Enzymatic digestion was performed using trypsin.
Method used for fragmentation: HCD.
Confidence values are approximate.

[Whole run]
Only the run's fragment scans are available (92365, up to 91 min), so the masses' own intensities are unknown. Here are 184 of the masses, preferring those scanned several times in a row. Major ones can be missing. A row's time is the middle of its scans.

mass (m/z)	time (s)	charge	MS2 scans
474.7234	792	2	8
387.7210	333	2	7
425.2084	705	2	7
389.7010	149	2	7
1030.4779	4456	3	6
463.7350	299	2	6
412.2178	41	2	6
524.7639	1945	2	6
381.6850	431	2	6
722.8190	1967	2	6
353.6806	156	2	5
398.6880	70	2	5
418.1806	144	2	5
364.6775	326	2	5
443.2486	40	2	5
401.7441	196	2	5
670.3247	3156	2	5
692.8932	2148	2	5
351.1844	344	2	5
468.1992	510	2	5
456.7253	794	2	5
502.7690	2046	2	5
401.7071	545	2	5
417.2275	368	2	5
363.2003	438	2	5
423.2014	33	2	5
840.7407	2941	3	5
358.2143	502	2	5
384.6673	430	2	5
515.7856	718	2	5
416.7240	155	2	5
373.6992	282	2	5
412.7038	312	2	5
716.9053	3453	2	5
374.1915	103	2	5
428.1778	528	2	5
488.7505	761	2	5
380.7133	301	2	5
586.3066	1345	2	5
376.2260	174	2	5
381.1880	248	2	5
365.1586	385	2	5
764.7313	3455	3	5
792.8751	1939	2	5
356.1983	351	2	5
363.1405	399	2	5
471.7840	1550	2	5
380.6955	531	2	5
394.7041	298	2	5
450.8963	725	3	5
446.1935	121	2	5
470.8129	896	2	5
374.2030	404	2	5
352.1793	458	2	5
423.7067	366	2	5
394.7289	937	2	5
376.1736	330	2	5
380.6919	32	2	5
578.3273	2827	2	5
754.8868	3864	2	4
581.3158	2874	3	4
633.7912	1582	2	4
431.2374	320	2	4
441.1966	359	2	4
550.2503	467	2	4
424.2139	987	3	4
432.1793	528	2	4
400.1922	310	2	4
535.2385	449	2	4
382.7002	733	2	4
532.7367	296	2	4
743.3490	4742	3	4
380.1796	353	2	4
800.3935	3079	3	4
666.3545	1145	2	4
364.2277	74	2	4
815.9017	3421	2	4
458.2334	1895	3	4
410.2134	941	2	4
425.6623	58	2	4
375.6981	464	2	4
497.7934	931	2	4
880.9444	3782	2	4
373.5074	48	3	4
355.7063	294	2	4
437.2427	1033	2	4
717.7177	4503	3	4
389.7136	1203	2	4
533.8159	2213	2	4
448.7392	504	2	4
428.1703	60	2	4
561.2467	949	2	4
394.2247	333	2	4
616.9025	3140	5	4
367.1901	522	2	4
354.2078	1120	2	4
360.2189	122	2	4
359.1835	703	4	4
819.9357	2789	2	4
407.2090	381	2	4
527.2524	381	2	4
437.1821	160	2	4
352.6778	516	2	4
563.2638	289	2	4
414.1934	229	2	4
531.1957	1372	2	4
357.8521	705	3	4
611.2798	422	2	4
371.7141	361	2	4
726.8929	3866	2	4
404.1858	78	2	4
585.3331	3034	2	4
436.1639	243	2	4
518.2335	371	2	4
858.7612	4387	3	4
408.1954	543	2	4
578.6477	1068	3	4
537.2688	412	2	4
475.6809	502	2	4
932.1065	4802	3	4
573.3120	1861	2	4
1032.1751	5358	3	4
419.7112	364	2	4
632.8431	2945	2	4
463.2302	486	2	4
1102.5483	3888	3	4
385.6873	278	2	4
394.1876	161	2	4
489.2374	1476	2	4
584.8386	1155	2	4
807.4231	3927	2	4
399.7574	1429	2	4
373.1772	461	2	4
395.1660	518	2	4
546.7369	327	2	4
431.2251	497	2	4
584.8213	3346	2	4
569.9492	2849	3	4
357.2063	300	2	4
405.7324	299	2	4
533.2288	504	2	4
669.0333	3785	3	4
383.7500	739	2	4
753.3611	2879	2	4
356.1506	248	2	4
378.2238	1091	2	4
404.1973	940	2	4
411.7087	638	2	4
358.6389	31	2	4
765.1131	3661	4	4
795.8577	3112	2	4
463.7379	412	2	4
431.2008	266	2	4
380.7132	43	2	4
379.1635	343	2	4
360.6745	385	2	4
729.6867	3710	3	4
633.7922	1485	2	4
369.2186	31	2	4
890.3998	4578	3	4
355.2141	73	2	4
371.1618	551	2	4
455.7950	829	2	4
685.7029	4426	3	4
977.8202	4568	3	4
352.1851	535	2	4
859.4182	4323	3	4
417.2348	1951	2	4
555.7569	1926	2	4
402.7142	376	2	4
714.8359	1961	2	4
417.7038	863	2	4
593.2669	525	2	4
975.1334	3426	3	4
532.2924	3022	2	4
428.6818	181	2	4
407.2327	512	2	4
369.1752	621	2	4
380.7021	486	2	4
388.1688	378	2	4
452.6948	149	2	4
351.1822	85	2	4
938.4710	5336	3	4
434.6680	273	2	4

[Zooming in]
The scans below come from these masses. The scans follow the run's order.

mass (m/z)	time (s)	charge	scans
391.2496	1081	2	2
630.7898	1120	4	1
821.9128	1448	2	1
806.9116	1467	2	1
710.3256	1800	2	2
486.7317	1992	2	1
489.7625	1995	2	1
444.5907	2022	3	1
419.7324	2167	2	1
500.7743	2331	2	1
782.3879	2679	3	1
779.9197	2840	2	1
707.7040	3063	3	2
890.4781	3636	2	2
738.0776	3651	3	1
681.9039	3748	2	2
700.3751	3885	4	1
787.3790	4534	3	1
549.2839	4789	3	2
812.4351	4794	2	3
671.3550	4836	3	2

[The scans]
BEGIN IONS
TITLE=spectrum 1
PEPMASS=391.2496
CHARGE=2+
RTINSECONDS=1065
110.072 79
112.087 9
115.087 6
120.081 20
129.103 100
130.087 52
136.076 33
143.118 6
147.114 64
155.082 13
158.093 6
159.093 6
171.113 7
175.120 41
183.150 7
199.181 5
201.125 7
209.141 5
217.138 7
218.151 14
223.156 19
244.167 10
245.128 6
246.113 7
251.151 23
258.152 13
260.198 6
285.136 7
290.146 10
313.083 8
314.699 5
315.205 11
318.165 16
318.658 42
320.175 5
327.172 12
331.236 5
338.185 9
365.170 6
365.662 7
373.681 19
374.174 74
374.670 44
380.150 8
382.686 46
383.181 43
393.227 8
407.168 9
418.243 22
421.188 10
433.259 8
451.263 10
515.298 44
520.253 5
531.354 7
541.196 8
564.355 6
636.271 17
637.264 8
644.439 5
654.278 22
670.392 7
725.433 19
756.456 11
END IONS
Interpretation: HLSILAK
Est. probability: 98%
Peak labels:
y1-H2O: 129.103
immonium H: 110.072
y1: 147.114
y1-NH3: 130.087
b2: 251.151
a2: 223.156
y2: 218.151
b3: 338.185
b4-H2O: 433.259
y2-NH3: 201.125
y5: 531.354
b5: 564.355
b3-H2O: 320.175
y6: 644.439
y3: 331.236

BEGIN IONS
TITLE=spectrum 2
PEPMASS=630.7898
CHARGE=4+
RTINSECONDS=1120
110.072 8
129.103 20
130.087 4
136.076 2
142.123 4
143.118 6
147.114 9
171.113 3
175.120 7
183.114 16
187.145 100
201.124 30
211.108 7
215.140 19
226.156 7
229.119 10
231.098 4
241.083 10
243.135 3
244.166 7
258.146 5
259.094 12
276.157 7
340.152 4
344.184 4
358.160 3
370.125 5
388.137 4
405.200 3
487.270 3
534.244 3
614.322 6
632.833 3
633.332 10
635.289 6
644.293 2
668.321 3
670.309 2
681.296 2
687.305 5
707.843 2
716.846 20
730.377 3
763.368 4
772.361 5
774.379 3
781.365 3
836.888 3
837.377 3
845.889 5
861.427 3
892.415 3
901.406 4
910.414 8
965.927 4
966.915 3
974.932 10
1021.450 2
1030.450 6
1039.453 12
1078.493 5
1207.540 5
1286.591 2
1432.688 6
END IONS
Interpretation: TIEVEEEEEPKEGEEKTEEEK
Est. probability: 99%
Peak labels:
a2: 187.145
EV-CO internal: 201.124
y1-H2O: 129.103
y12 2+: 716.846
b2: 215.140
y17 2+: 1039.453
EE internal: 259.094
EE-H2O internal: 241.083
EV internal: 229.119
y16 2+: 974.932
y1: 147.114
y15 2+: 910.414
PK internal: 226.156
EV-H2O internal: 211.108
y2: 276.157
y12: 1432.688
y17-H2O 2+: 1030.450
y5: 635.289
y14 2+: 845.889
y13-H2O 2+: 772.361
y9: 1078.493
EEE-H2O internal: 370.125
y2-H2O: 258.146
y10: 1207.540
EEE internal: 388.137
y16-H2O 2+: 965.927
TE internal: 231.098
y15-H2O 2+: 901.406
b3: 344.184
y1-NH3: 130.087
EVE-H2O internal: 340.152
y14-H2O 2+: 836.888
y14-NH3 2+: 837.377
IE internal: 243.135
y11 2+: 668.321
y4: 534.244
y3: 405.200
EVE internal: 358.160
y13 2+: 781.365
y12-H2O 2+: 707.843
PKEGEE internal: 670.309

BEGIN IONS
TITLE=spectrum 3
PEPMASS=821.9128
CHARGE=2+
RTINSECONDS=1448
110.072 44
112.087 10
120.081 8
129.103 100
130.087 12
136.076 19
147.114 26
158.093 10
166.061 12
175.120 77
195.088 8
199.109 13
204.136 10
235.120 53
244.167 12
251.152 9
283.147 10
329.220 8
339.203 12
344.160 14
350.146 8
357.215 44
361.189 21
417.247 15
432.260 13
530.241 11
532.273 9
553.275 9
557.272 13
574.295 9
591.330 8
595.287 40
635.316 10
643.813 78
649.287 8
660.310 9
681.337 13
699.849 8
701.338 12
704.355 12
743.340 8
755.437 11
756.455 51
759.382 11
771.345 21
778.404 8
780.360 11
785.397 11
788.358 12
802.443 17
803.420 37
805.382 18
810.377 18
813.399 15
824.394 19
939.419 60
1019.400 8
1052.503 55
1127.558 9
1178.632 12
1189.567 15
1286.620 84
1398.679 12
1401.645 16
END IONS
Interpretation: KLDPHLEEQFSSGR
Est. probability: 75%
Peak labels:
y11: 1286.620
y11 2+: 643.813
y1: 175.120
y8: 939.419
y9: 1052.503
PH internal: 235.120
b3: 357.215
immonium H: 110.072
y10 2+: 595.287
y7: 810.377
y12: 1401.645
y10: 1189.567
parent-NH3 2+: 813.399
y6: 681.337
b3-H2O: 339.203
immonium R-NH3: 112.087
y1-NH3: 158.093
y5: 553.275
HL internal: 251.152
a3: 329.220
DPH internal: 350.146
immonium F: 120.081
b5: 591.330

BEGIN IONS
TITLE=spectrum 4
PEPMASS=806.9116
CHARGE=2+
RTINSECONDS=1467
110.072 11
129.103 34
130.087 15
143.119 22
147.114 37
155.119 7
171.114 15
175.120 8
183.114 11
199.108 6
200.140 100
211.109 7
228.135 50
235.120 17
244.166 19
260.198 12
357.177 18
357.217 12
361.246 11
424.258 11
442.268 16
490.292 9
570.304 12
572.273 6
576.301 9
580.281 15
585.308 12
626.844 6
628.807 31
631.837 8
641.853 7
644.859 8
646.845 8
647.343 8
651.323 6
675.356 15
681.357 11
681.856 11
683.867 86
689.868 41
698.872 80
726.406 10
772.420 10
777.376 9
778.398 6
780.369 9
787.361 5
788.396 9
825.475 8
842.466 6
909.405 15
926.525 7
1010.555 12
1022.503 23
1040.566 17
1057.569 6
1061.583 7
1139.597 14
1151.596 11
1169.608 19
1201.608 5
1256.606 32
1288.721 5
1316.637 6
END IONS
Interpretation: KLDPHLEEQFGSGR
Est. probability: 99%
Peak labels:
y11: 1256.606
y11 2+: 628.807
y9: 1022.503
y8: 909.405
y10 2+: 580.281
b3: 357.217
immonium H: 110.072
y7: 780.369
y1: 175.120
y6: 651.323

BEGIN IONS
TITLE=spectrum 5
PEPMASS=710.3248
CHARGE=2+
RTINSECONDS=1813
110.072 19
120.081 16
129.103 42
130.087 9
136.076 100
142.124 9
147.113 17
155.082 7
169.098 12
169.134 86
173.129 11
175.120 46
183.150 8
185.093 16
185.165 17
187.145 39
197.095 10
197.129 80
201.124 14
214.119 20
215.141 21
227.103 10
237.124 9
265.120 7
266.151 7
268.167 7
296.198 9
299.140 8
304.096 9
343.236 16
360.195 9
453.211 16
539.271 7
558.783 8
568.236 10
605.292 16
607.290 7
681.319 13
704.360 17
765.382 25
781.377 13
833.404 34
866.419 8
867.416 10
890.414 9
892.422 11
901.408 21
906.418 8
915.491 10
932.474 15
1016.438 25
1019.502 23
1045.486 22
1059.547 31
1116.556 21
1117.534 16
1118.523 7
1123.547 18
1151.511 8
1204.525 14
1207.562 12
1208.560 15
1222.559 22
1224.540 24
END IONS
Interpretation: MGDPSVEVTEEAR
Est. probability: 99%
Peak labels:
y1: 175.120
y7: 833.404
y9: 1019.502
y10: 1116.556
y6: 704.360
y5: 605.292
y8: 932.474
b3: 304.096
y10 2+: 558.783
y11-H2O 2+: 607.290

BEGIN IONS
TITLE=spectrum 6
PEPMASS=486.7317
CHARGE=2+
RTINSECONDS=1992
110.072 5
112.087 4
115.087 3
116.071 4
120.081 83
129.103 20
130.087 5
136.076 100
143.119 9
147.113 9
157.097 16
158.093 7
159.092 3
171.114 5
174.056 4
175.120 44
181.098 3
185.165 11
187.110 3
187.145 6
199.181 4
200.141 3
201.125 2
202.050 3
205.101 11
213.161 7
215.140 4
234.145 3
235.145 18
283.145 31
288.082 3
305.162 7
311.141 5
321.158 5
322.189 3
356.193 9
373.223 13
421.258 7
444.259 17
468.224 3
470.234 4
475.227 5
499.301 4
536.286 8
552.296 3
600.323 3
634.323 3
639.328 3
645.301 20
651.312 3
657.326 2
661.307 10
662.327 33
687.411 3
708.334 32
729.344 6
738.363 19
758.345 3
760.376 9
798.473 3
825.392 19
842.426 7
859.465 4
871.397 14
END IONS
Interpretation: TMGEVMFR via the M+2 peak
Est. probability: 60%
Peak labels:
immonium F: 120.081
y1: 175.120
y6: 738.363
a2: 205.101
y1-NH3: 158.093
y2-NH3: 305.162
immonium R-NH3: 112.087
y2: 322.189
y4: 552.296

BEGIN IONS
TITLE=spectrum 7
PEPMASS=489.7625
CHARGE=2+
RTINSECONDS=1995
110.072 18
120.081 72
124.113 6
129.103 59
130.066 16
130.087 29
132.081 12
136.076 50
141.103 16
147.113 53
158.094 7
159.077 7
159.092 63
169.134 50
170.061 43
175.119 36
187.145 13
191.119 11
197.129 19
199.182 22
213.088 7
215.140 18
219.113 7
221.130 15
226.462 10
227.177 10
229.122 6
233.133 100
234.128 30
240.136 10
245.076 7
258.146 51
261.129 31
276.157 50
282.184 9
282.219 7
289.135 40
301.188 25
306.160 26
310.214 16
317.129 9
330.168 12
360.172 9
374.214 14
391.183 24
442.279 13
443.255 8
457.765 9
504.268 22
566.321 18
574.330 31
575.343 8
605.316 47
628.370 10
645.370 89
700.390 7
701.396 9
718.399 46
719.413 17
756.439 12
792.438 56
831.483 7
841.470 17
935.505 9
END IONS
Interpretation: M(+15.99)LLTLDEK
Est. probability: 99%
Peak labels:
a2: 233.133
y1-H2O: 129.103
y1: 147.113
y2-H2O: 258.146
y2: 276.157
y5: 605.316
y6: 718.399
b2: 261.129
y1-NH3: 130.087
y3: 391.183
y4: 504.268
b2-CH4SO: 197.129
b3-CH4SO: 310.214
b3: 374.214
TLD internal: 330.168
parent-CH4SO 2+: 457.765
LTLD internal: 443.255
y7: 831.483
y6-H2O: 700.390

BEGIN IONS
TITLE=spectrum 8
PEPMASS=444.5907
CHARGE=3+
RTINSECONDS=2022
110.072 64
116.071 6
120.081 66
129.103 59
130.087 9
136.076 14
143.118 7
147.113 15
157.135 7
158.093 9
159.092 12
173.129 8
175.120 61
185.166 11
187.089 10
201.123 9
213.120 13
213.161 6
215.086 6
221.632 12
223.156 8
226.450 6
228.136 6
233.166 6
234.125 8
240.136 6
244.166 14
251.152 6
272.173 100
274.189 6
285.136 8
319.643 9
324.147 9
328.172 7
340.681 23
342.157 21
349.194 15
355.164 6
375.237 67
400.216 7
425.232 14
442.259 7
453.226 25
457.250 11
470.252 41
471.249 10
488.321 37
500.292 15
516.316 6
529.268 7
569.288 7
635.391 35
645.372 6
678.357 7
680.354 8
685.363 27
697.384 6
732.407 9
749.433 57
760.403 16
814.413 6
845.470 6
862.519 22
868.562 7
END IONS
Interpretation: KGFHINFITVR
Est. probability: 99%
Peak labels:
y3: 375.237
immonium F: 120.081
immonium H: 110.072
y1: 175.120
y6: 749.433
b4: 470.252
y4: 488.321
y5: 635.391
b4-NH3: 453.226
b6-NH3 2+: 340.681
y7: 862.519
GFH internal: 342.157
y8 2+: 500.292
b6 2+: 349.194
y6-NH3: 732.407
TV internal: 201.123
y1-NH3: 158.093
TV-CO internal: 173.129
HI-CO internal: 223.156
b6-NH3: 680.354
FH internal: 285.136
a4: 442.259
y2: 274.189
HI internal: 251.152
IN internal: 228.136
b6: 697.384

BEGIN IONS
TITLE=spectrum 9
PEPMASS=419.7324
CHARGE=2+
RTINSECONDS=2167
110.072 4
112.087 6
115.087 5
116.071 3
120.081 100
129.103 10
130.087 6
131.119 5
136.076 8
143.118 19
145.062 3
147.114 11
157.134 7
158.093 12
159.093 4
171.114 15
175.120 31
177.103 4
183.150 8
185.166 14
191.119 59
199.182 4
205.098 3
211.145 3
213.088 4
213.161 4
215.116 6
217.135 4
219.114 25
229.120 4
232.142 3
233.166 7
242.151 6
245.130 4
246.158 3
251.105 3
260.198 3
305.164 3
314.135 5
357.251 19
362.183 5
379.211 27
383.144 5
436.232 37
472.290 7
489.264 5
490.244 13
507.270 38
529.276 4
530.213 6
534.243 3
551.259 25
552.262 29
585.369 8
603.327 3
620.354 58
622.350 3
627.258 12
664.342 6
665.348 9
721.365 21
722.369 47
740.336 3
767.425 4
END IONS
Interpretation: AFLQGFR
Est. probability: 99%
Peak labels:
immonium F: 120.081
a2: 191.119
y5: 620.354
y4: 507.270
y1: 175.120
y3: 379.211
b2: 219.114
y4-NH3: 490.244
y1-NH3: 158.093
LQ internal: 242.151
immonium R-NH3: 112.087
b6: 664.342
y3-NH3: 362.183
GF-CO internal: 177.103
y6: 767.425
y5-NH3: 603.327
y2-NH3: 305.164
GF internal: 205.098

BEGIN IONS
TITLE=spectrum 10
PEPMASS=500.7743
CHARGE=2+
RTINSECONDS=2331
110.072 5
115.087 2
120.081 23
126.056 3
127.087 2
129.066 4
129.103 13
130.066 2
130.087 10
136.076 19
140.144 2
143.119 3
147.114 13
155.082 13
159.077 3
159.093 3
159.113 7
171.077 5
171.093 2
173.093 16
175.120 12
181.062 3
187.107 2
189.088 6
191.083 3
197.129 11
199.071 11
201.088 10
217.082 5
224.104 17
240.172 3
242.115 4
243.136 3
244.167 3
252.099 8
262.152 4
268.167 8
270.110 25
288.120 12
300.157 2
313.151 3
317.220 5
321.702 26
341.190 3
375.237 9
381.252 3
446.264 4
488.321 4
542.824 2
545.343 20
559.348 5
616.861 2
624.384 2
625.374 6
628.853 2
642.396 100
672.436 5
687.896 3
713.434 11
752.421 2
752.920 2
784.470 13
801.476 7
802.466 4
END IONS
Interpretation: ESAAPGIISR
Est. probability: 99%
Peak labels:
y6: 642.396
y6 2+: 321.702
b3-H2O: 270.110
y5: 545.343
PG internal: 155.082
y8: 784.470
y1: 175.120
b3: 288.120
y7: 713.434
b2-H2O: 199.071
y3: 375.237
PGI internal: 268.167
y6-NH3: 625.374
a2: 189.088
b2: 217.082
y2: 262.152
y4: 488.321
SA internal: 159.077
PGII internal: 381.252
y6-H2O: 624.384
PG-CO internal: 127.087

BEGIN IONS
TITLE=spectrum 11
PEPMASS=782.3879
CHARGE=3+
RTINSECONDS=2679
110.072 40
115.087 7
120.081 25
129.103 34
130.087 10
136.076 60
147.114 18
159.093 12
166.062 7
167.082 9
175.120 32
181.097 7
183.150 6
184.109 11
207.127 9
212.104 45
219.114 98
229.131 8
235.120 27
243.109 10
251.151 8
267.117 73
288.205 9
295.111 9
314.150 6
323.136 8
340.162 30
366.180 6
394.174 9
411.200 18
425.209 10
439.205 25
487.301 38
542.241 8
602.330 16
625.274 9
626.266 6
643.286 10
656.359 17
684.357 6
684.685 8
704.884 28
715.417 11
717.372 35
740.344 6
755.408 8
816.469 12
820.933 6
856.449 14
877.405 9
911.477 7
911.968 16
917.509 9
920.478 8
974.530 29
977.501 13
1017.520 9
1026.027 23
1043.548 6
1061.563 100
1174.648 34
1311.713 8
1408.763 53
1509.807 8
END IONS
Interpretation: YMPNQAMTPHISGTTIDAQLR
Est. probability: 99%
Peak labels:
y10: 1061.563
a2: 267.117
immonium Y: 136.076
y13: 1408.763
PN internal: 212.104
immonium H: 110.072
y4: 487.301
y11: 1174.648
y1: 175.120
PNQ internal: 340.162
y9: 974.530
y13 2+: 704.884
PH internal: 235.120
y19 2+: 1026.027
PNQA internal: 411.200
y12 2+: 656.359
y17-NH3 2+: 911.968
y5: 602.330
y16 2+: 856.449
y18 2+: 977.501
y7: 816.469
y6: 715.417
PN-CO internal: 184.109
NQ internal: 243.109
y19-NH3 2+: 1017.520
y8: 917.509
b2: 295.111
y2: 288.205
PH-CO internal: 207.127
y12: 1311.713
HI internal: 251.151
y14: 1509.807
y19 3+ iso1: 684.685
PNQAM internal: 542.241
y14 2+: 755.408
y17 2+: 920.478
y17-H2O 2+: 911.477
y15 2+: 820.933
NQA internal: 314.150
y19 3+: 684.357
y10-H2O: 1043.548

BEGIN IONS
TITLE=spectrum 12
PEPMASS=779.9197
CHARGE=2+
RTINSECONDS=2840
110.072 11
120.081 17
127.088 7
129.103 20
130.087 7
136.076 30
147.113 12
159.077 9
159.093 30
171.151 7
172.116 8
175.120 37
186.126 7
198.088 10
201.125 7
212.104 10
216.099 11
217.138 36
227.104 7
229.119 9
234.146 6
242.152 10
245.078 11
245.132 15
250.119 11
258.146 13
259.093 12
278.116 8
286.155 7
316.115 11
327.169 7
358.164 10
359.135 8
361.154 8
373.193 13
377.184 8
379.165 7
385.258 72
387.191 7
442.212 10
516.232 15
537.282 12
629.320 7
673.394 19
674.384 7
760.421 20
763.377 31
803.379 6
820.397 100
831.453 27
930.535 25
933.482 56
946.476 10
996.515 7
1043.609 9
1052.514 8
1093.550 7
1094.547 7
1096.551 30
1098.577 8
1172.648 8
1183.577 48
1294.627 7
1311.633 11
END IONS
Interpretation: SAVEEIVASPASAISK
Est. probability: 99%
Peak labels:
y9: 831.453
y10: 930.535
y8: 760.421
y1-H2O: 129.103
y7: 673.394
b5: 516.232
b3: 258.146
y1: 147.113
b2: 159.077
y11: 1043.609
y12: 1172.648
y1-NH3: 130.087
b4: 387.191
b6: 629.320
y2: 234.146

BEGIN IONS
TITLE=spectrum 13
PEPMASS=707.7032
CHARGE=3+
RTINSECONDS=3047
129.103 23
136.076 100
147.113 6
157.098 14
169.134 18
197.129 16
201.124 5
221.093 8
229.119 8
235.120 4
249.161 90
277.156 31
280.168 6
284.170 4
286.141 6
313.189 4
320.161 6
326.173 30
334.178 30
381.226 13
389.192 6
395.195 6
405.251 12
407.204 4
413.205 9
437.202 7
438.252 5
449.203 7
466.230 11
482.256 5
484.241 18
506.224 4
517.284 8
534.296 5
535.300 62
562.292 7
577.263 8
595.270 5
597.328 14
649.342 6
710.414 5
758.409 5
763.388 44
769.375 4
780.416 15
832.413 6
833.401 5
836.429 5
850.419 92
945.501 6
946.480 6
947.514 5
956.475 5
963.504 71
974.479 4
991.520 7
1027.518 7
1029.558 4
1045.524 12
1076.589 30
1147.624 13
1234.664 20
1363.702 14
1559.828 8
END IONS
Interpretation: LYGVEPVESAILSGGNPGPHK
Est. probability: 75%
Peak labels:
immonium Y: 136.076
y9: 850.419
a2: 249.161
y10: 963.504
y5: 535.300
y8: 763.388
b2: 277.156
b3: 334.178
VEP internal: 326.173
y11: 1076.589
y1-H2O: 129.103
y13: 1234.664
PVESA internal: 484.241
PV-CO internal: 169.134
PV internal: 197.129
y16 2+: 780.416
y14: 1363.702
GV internal: 157.098
PVESAI internal: 597.328
y3: 381.226
y12: 1147.624
b10: 1045.524
PVES internal: 413.205
YG internal: 221.093
VE internal: 229.119
y16: 1559.828
b10-H2O: 1027.518
b5: 562.292
YGVE internal: 449.203
y10-NH3: 946.480
GVE internal: 286.141
PGPH internal: 389.192
y1: 147.113
y10-H2O: 945.501
y6: 649.342
YGV internal: 320.161
y9-H2O: 832.413
y4: 438.252
b7: 758.409
y9-NH3: 833.401
b9-H2O: 956.475
a5: 534.296
y17-NH3 2+: 836.429
LS internal: 201.124
y10 2+: 482.256
y2: 284.170
b9: 974.479
PH internal: 235.120

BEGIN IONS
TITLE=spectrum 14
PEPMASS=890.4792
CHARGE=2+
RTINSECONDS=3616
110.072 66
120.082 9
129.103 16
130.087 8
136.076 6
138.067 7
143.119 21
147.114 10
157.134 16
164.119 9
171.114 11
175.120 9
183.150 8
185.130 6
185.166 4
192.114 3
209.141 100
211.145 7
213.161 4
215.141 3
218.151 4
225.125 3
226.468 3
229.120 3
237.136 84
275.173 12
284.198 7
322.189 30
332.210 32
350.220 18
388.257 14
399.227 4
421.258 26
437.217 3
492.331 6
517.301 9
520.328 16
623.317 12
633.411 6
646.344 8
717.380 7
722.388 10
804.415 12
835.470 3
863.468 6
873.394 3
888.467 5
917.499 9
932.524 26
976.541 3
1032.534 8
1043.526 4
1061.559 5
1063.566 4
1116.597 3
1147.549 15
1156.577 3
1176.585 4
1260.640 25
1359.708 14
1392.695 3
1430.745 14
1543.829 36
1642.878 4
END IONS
Interpretation: HVLAVLDDLSAEELGAK
Est. probability: 99%
Peak labels:
a2: 209.141
b2: 237.136
immonium H: 110.072
y15: 1543.829
b3-H2O: 332.210
b4: 421.258
y12: 1260.640
AV-CO internal: 143.119
b3: 350.220
b5: 520.328
y1-H2O: 129.103
LA-CO internal: 157.134
y11: 1147.549
y14: 1430.745
y4: 388.257
y13: 1359.708
y3: 275.173
y8: 804.415
AV internal: 171.114
y1: 147.114
y9: 917.499
y5: 517.301
y6: 646.344
y10: 1032.534
y1-NH3: 130.087
y7: 717.380
VLA internal: 284.198
LA internal: 185.130
b8: 863.468
a5: 492.331
b6: 633.411
VL internal: 213.161
y2: 218.151
AVLD internal: 399.227
VL-CO internal: 185.166
b13: 1392.695
a8: 835.470
LD internal: 229.120

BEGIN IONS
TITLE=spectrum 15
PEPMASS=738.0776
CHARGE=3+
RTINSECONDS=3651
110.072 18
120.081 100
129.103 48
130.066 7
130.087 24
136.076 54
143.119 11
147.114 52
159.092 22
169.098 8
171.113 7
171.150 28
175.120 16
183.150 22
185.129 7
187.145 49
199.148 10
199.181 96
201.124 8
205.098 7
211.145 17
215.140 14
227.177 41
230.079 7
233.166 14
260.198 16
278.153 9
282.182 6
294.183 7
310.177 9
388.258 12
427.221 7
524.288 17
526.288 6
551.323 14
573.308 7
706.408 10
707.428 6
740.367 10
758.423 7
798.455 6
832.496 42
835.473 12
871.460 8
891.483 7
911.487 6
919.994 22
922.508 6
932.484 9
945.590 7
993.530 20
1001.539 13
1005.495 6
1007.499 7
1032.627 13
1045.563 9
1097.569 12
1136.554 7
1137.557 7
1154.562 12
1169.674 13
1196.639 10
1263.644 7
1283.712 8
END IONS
Interpretation: LLFGGEALQNHSIPAIYGAIK
Est. probability: 99%
Peak labels:
immonium F: 120.081
a2: 199.181
immonium Y: 136.076
y1: 147.114
y1-H2O: 129.103
y8: 832.496
b2: 227.177
y1-NH3: 130.087
y18 2+: 919.994
IP-CO internal: 183.150
y19 2+: 993.530
immonium H: 110.072
IP internal: 211.145
y2: 260.198
y5: 551.323
y11: 1169.674
y4: 388.258
y12: 1283.712
SI internal: 201.124
PA internal: 169.098
FG internal: 205.098
y17 2+: 891.483
AL internal: 185.129
y9: 945.590
PAIYGA internal: 573.308
y15 2+: 798.455
IPA internal: 282.182

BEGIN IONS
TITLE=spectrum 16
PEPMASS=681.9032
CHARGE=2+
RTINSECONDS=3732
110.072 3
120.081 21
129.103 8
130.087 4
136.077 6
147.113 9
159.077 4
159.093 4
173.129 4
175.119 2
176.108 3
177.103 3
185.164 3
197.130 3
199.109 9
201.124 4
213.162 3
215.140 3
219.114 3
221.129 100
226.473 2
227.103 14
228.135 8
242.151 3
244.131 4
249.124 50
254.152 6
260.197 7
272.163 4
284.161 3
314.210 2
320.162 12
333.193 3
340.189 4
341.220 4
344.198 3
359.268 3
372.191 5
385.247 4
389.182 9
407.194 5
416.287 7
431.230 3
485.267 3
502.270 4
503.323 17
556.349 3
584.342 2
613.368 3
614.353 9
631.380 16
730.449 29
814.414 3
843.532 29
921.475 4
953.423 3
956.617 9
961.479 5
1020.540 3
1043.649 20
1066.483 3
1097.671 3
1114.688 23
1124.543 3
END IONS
Interpretation: TFASLLVQSGVLK
Est. probability: 99%
Peak labels:
a2: 221.129
b2: 249.124
y7: 730.449
y8: 843.532
y11: 1114.688
immonium F: 120.081
y10: 1043.649
y5: 503.323
y6: 631.380
b3: 320.162
y9: 956.617
y1: 147.113
b4-H2O: 389.182
y6-NH3: 614.353
VQ internal: 228.135
y1-H2O: 129.103
y4: 416.287
y2: 260.197
ASL-H2O internal: 254.152
VQSG internal: 372.191
b4: 407.194
SL internal: 201.124
y1-NH3: 130.087
b5-H2O: 502.270
LVQ internal: 341.220
SGV internal: 244.131
ASL internal: 272.163
AS internal: 159.077
SL-CO internal: 173.129
ASLL internal: 385.247
y3: 359.268
y6-H2O: 613.368
FA internal: 219.114
LV internal: 213.162
y11-NH3: 1097.671
LV-CO internal: 185.164
SLL internal: 314.210

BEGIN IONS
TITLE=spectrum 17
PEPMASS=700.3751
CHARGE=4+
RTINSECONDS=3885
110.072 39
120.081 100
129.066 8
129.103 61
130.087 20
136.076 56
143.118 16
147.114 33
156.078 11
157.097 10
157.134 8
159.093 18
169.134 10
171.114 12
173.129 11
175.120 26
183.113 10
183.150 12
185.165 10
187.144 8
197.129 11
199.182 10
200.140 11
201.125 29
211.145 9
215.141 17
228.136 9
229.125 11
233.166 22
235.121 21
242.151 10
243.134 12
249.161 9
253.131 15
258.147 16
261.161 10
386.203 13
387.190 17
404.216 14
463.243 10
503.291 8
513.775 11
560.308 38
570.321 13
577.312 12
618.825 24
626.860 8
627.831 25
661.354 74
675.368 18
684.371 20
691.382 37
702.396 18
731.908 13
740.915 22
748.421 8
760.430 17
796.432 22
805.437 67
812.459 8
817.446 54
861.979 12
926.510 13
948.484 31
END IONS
Interpretation: EVPHIETPLHTIIEIQMGVTGVQEK
Est. probability: 99%
Peak labels:
y6: 661.354
b14 2+: 805.437
y1-H2O: 129.103
y8: 817.446
immonium H: 110.072
y5: 560.308
y1: 147.114
y9: 948.484
a2: 201.125
b11 2+: 627.831
b11-H2O 2+: 618.825
b13 2+: 740.915
b14-H2O 2+: 796.432
PH internal: 235.121
y1-NH3: 130.087
b12 2+: 684.371
b12-H2O 2+: 675.368
y7: 760.430
TI internal: 215.141
y3-NH3: 387.190
y2-H2O: 258.147
y3: 404.216
y3-H2O: 386.203
b13-H2O 2+: 731.908
b15 2+: 861.979
b10 2+: 577.312
PL-CO internal: 183.150
IE internal: 243.134
VQ-CO internal: 200.140
VP internal: 197.129
VP-CO internal: 169.134
IQ internal: 242.151
GV internal: 157.097
PL internal: 211.145
VQ internal: 228.136
y4: 503.291
TI-CO internal: 187.144

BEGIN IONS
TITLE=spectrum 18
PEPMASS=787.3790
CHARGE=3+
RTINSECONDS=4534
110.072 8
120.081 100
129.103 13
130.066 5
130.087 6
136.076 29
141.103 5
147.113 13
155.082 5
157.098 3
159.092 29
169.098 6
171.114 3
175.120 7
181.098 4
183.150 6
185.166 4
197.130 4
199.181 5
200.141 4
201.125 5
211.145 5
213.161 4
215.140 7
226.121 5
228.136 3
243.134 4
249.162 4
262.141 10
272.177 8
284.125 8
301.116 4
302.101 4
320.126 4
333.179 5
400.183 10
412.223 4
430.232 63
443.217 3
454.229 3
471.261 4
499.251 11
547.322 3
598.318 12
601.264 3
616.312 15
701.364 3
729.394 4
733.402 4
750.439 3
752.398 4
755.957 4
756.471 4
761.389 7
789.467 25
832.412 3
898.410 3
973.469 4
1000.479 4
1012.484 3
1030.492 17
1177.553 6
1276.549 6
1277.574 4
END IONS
Interpretation: VGDQVVYTSSFFGDELWPADK
Est. probability: 90%
Peak labels:
immonium F: 120.081
y4: 430.232
immonium Y: 136.076
immonium W: 159.092
y9: 1030.492
y5: 616.312
a2: 129.103
y1: 147.113
b6: 598.318
b5: 499.251
b4: 400.183
y2: 262.141
PAD internal: 284.125
EL-CO internal: 215.140
b7: 761.389
y10: 1177.553
PA internal: 169.098
y1-NH3: 130.087
y3: 333.179
PA-CO internal: 141.103
FGD internal: 320.126
QV-CO internal: 200.141
y6: 729.394
EL internal: 243.134
GDQ internal: 301.116
a5: 471.261
GDE internal: 302.101
y4-H2O: 412.223
y8: 973.469
QV internal: 228.136
y9-H2O: 1012.484
b2: 157.098

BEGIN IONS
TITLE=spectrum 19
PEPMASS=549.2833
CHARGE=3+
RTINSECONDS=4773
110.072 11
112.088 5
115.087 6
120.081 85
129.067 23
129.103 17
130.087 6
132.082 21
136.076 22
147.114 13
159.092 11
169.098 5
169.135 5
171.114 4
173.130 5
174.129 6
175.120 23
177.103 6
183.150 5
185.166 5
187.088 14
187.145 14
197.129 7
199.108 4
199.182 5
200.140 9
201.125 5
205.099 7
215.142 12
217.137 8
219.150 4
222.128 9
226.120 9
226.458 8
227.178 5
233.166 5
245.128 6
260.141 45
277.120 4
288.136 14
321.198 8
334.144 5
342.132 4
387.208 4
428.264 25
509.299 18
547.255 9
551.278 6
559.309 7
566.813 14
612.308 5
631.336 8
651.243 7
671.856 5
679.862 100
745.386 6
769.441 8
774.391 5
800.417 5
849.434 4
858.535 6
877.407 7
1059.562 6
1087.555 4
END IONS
Interpretation: TWPEDILPLMPVGR plus a sodium ion in place of a proton (+21.982 Da), site not determined
Est. probability: 90%
Peak labels:
y12 2+: 679.862
a2: 260.141
y4: 428.264
y1: 175.120
b2: 288.136
y10 2+: 566.813
immonium W: 159.092
y11 2+: 631.336
y7: 769.441
b7: 877.407
b5: 651.243
y5: 559.309
immonium R-NH3: 112.088
b9: 1087.555

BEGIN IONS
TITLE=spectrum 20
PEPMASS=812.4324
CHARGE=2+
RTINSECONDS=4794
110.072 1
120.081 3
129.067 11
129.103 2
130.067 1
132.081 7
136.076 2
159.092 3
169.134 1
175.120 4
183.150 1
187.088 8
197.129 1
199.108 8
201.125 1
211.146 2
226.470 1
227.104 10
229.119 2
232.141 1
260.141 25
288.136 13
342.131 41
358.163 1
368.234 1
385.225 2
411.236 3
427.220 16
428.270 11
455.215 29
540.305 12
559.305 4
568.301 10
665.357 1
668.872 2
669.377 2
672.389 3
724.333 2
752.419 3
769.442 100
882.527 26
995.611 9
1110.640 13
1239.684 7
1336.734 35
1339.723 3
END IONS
Relative to scan 19, this peptide measures about 21.98 Da lighter. Shared peaks include scan 19's b2, y1, y5 and y7. Moved by the same mass, divided by the ion's charge: scan 19's y12 2+ to 668.872.
Interpretation: TWPEDILPLMPVGR
Est. probability: 99%
Peak labels:
y7: 769.442
PED internal: 342.131
y12: 1336.734
PEDI internal: 455.215
y8: 882.527
a2: 260.141
b2: 288.136
y10: 1110.640
PE internal: 227.104
PEDIL internal: 568.301
y9: 995.611
PE-CO internal: 199.108
y11: 1239.684
y5: 559.305
y1: 175.120
y4-NH3: 411.236
y6: 672.389
immonium W: 159.092
y7-NH3: 752.419
LP internal: 211.146
y12 2+ iso1: 669.377
DI internal: 229.119
y12 2+: 668.872
b6-H2O: 724.333
y7 2+: 385.225
DI-CO internal: 201.125
PV internal: 197.129
y2: 232.141
LP-CO internal: 183.150
EDI internal: 358.163
PV-CO internal: 169.134
PEDILP internal: 665.357

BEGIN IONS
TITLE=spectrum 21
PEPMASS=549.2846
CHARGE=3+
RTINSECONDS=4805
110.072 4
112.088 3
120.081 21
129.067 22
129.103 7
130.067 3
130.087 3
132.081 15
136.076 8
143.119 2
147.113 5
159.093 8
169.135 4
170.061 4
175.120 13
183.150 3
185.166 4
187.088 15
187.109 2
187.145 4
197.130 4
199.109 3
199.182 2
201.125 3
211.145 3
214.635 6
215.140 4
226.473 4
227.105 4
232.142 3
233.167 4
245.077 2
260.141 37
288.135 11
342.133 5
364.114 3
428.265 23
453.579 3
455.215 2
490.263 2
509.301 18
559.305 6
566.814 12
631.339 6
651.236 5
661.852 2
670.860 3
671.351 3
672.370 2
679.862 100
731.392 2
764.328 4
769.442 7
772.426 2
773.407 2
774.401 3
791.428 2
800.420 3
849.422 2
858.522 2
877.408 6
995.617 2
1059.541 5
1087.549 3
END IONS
The same precursor as scan 19. The peaks in common include scan 19's b9, y1, y4, y5, y7, y10 2+, y11 2+ and y12 2+.
Interpretation: TWPEDILPLMPVGR with a sodium ion in place of a proton (+21.982 Da); the site is not settled
Est. probability: 90%
Peak labels:
y12 2+: 679.862
a2: 260.141
y4: 428.265
y1: 175.120
y10 2+: 566.814
b2: 288.135
immonium W: 159.093
y7: 769.442
y5: 559.305
y11 2+: 631.339
y4 2+: 214.635
b7: 877.408
b5: 651.236
b6: 764.328
PV internal: 197.130
PV-CO internal: 169.135
PE internal: 227.105
PED(+21.98) internal: 364.114
immonium R-NH3: 112.088
y2: 232.142
b9: 1087.549
y12 3+: 453.579
LP internal: 211.145
y12-H2O 2+: 670.860
LP-CO internal: 183.150
y12-NH3 2+: 671.351
PE-CO internal: 199.109
y9: 995.617

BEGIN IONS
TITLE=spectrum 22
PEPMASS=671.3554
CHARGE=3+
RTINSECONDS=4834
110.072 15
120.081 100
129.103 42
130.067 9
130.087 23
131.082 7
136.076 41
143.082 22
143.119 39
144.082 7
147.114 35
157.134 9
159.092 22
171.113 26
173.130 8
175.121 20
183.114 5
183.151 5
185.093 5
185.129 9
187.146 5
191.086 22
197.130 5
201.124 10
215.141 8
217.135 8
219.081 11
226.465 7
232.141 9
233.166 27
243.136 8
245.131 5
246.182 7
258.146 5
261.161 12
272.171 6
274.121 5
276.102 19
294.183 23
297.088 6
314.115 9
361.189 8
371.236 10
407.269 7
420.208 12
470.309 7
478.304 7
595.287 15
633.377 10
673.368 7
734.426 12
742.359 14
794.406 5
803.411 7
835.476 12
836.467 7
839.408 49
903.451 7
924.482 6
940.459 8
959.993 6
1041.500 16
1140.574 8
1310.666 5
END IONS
Interpretation: SMGILTVGIVTTPFSFEGR
Est. probability: 99%
Peak labels:
immonium F: 120.081
y7: 839.408
a2: 191.086
y1: 175.121
b3: 276.102
y9: 1041.500
y5: 595.287
y6: 742.359
y7 2+: 420.208
b2: 219.081
y2: 232.141
y3: 361.189
y10: 1140.574
y8: 940.459
TVG internal: 258.146
y12: 1310.666

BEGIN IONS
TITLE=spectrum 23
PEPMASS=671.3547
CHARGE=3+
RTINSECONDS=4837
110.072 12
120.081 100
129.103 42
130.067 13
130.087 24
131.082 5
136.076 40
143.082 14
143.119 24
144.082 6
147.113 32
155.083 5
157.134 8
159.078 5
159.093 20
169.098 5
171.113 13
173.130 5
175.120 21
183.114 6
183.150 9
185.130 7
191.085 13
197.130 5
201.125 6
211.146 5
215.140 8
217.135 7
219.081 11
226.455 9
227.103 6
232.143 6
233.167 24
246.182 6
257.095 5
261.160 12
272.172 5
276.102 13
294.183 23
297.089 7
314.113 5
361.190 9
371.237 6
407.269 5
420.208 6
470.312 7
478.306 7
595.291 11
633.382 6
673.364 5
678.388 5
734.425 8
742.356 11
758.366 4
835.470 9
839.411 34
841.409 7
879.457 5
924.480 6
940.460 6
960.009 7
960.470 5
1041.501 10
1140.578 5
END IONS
Same precursor as scan 22 and at about the same time. Shared peaks include that scan's y3, y5, y6, y7, y7 2+, y8, y9 and y10.
Interpretation: SMGILTVGIVTTPFSFEGR
Est. probability: 99%
Peak labels:
immonium F: 120.081
y7: 839.411
y1: 175.120
a2: 191.085
b3: 276.102
y5: 595.291
b2: 219.081
y6: 742.356
y9: 1041.501
y3: 361.190
y8: 940.460
y7 2+: 420.208
y2: 232.143
y10: 1140.578

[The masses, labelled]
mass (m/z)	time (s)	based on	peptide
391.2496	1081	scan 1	HLSILAK
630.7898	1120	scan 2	TIEVEEEEEPKEGEEKTEEEK
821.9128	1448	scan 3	KLDPHLEEQFSSGR (uncertain)
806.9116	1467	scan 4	KLDPHLEEQFGSGR
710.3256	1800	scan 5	MGDPSVEVTEEAR
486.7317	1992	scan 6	TMGEVMFR via the M+2 peak (uncertain)
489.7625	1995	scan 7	M(+15.99)LLTLDEK
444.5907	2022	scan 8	KGFHINFITVR
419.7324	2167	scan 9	AFLQGFR
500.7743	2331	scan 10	ESAAPGIISR
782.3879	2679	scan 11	YMPNQAMTPHISGTTIDAQLR
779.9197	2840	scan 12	SAVEEIVASPASAISK
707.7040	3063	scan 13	LYGVEPVESAILSGGNPGPHK (uncertain)
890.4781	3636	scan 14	HVLAVLDDLSAEELGAK
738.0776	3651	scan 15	LLFGGEALQNHSIPAIYGAIK
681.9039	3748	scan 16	TFASLLVQSGVLK
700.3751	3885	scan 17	EVPHIETPLHTIIEIQMGVTGVQEK
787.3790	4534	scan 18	VGDQVVYTSSFFGDELWPADK
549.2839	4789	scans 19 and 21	TWPEDILPLMPVGR with a sodium ion in place of a proton (+21.982 Da) (unlocalised)
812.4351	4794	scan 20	TWPEDILPLMPVGR
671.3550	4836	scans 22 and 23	SMGILTVGIVTTPFSFEGR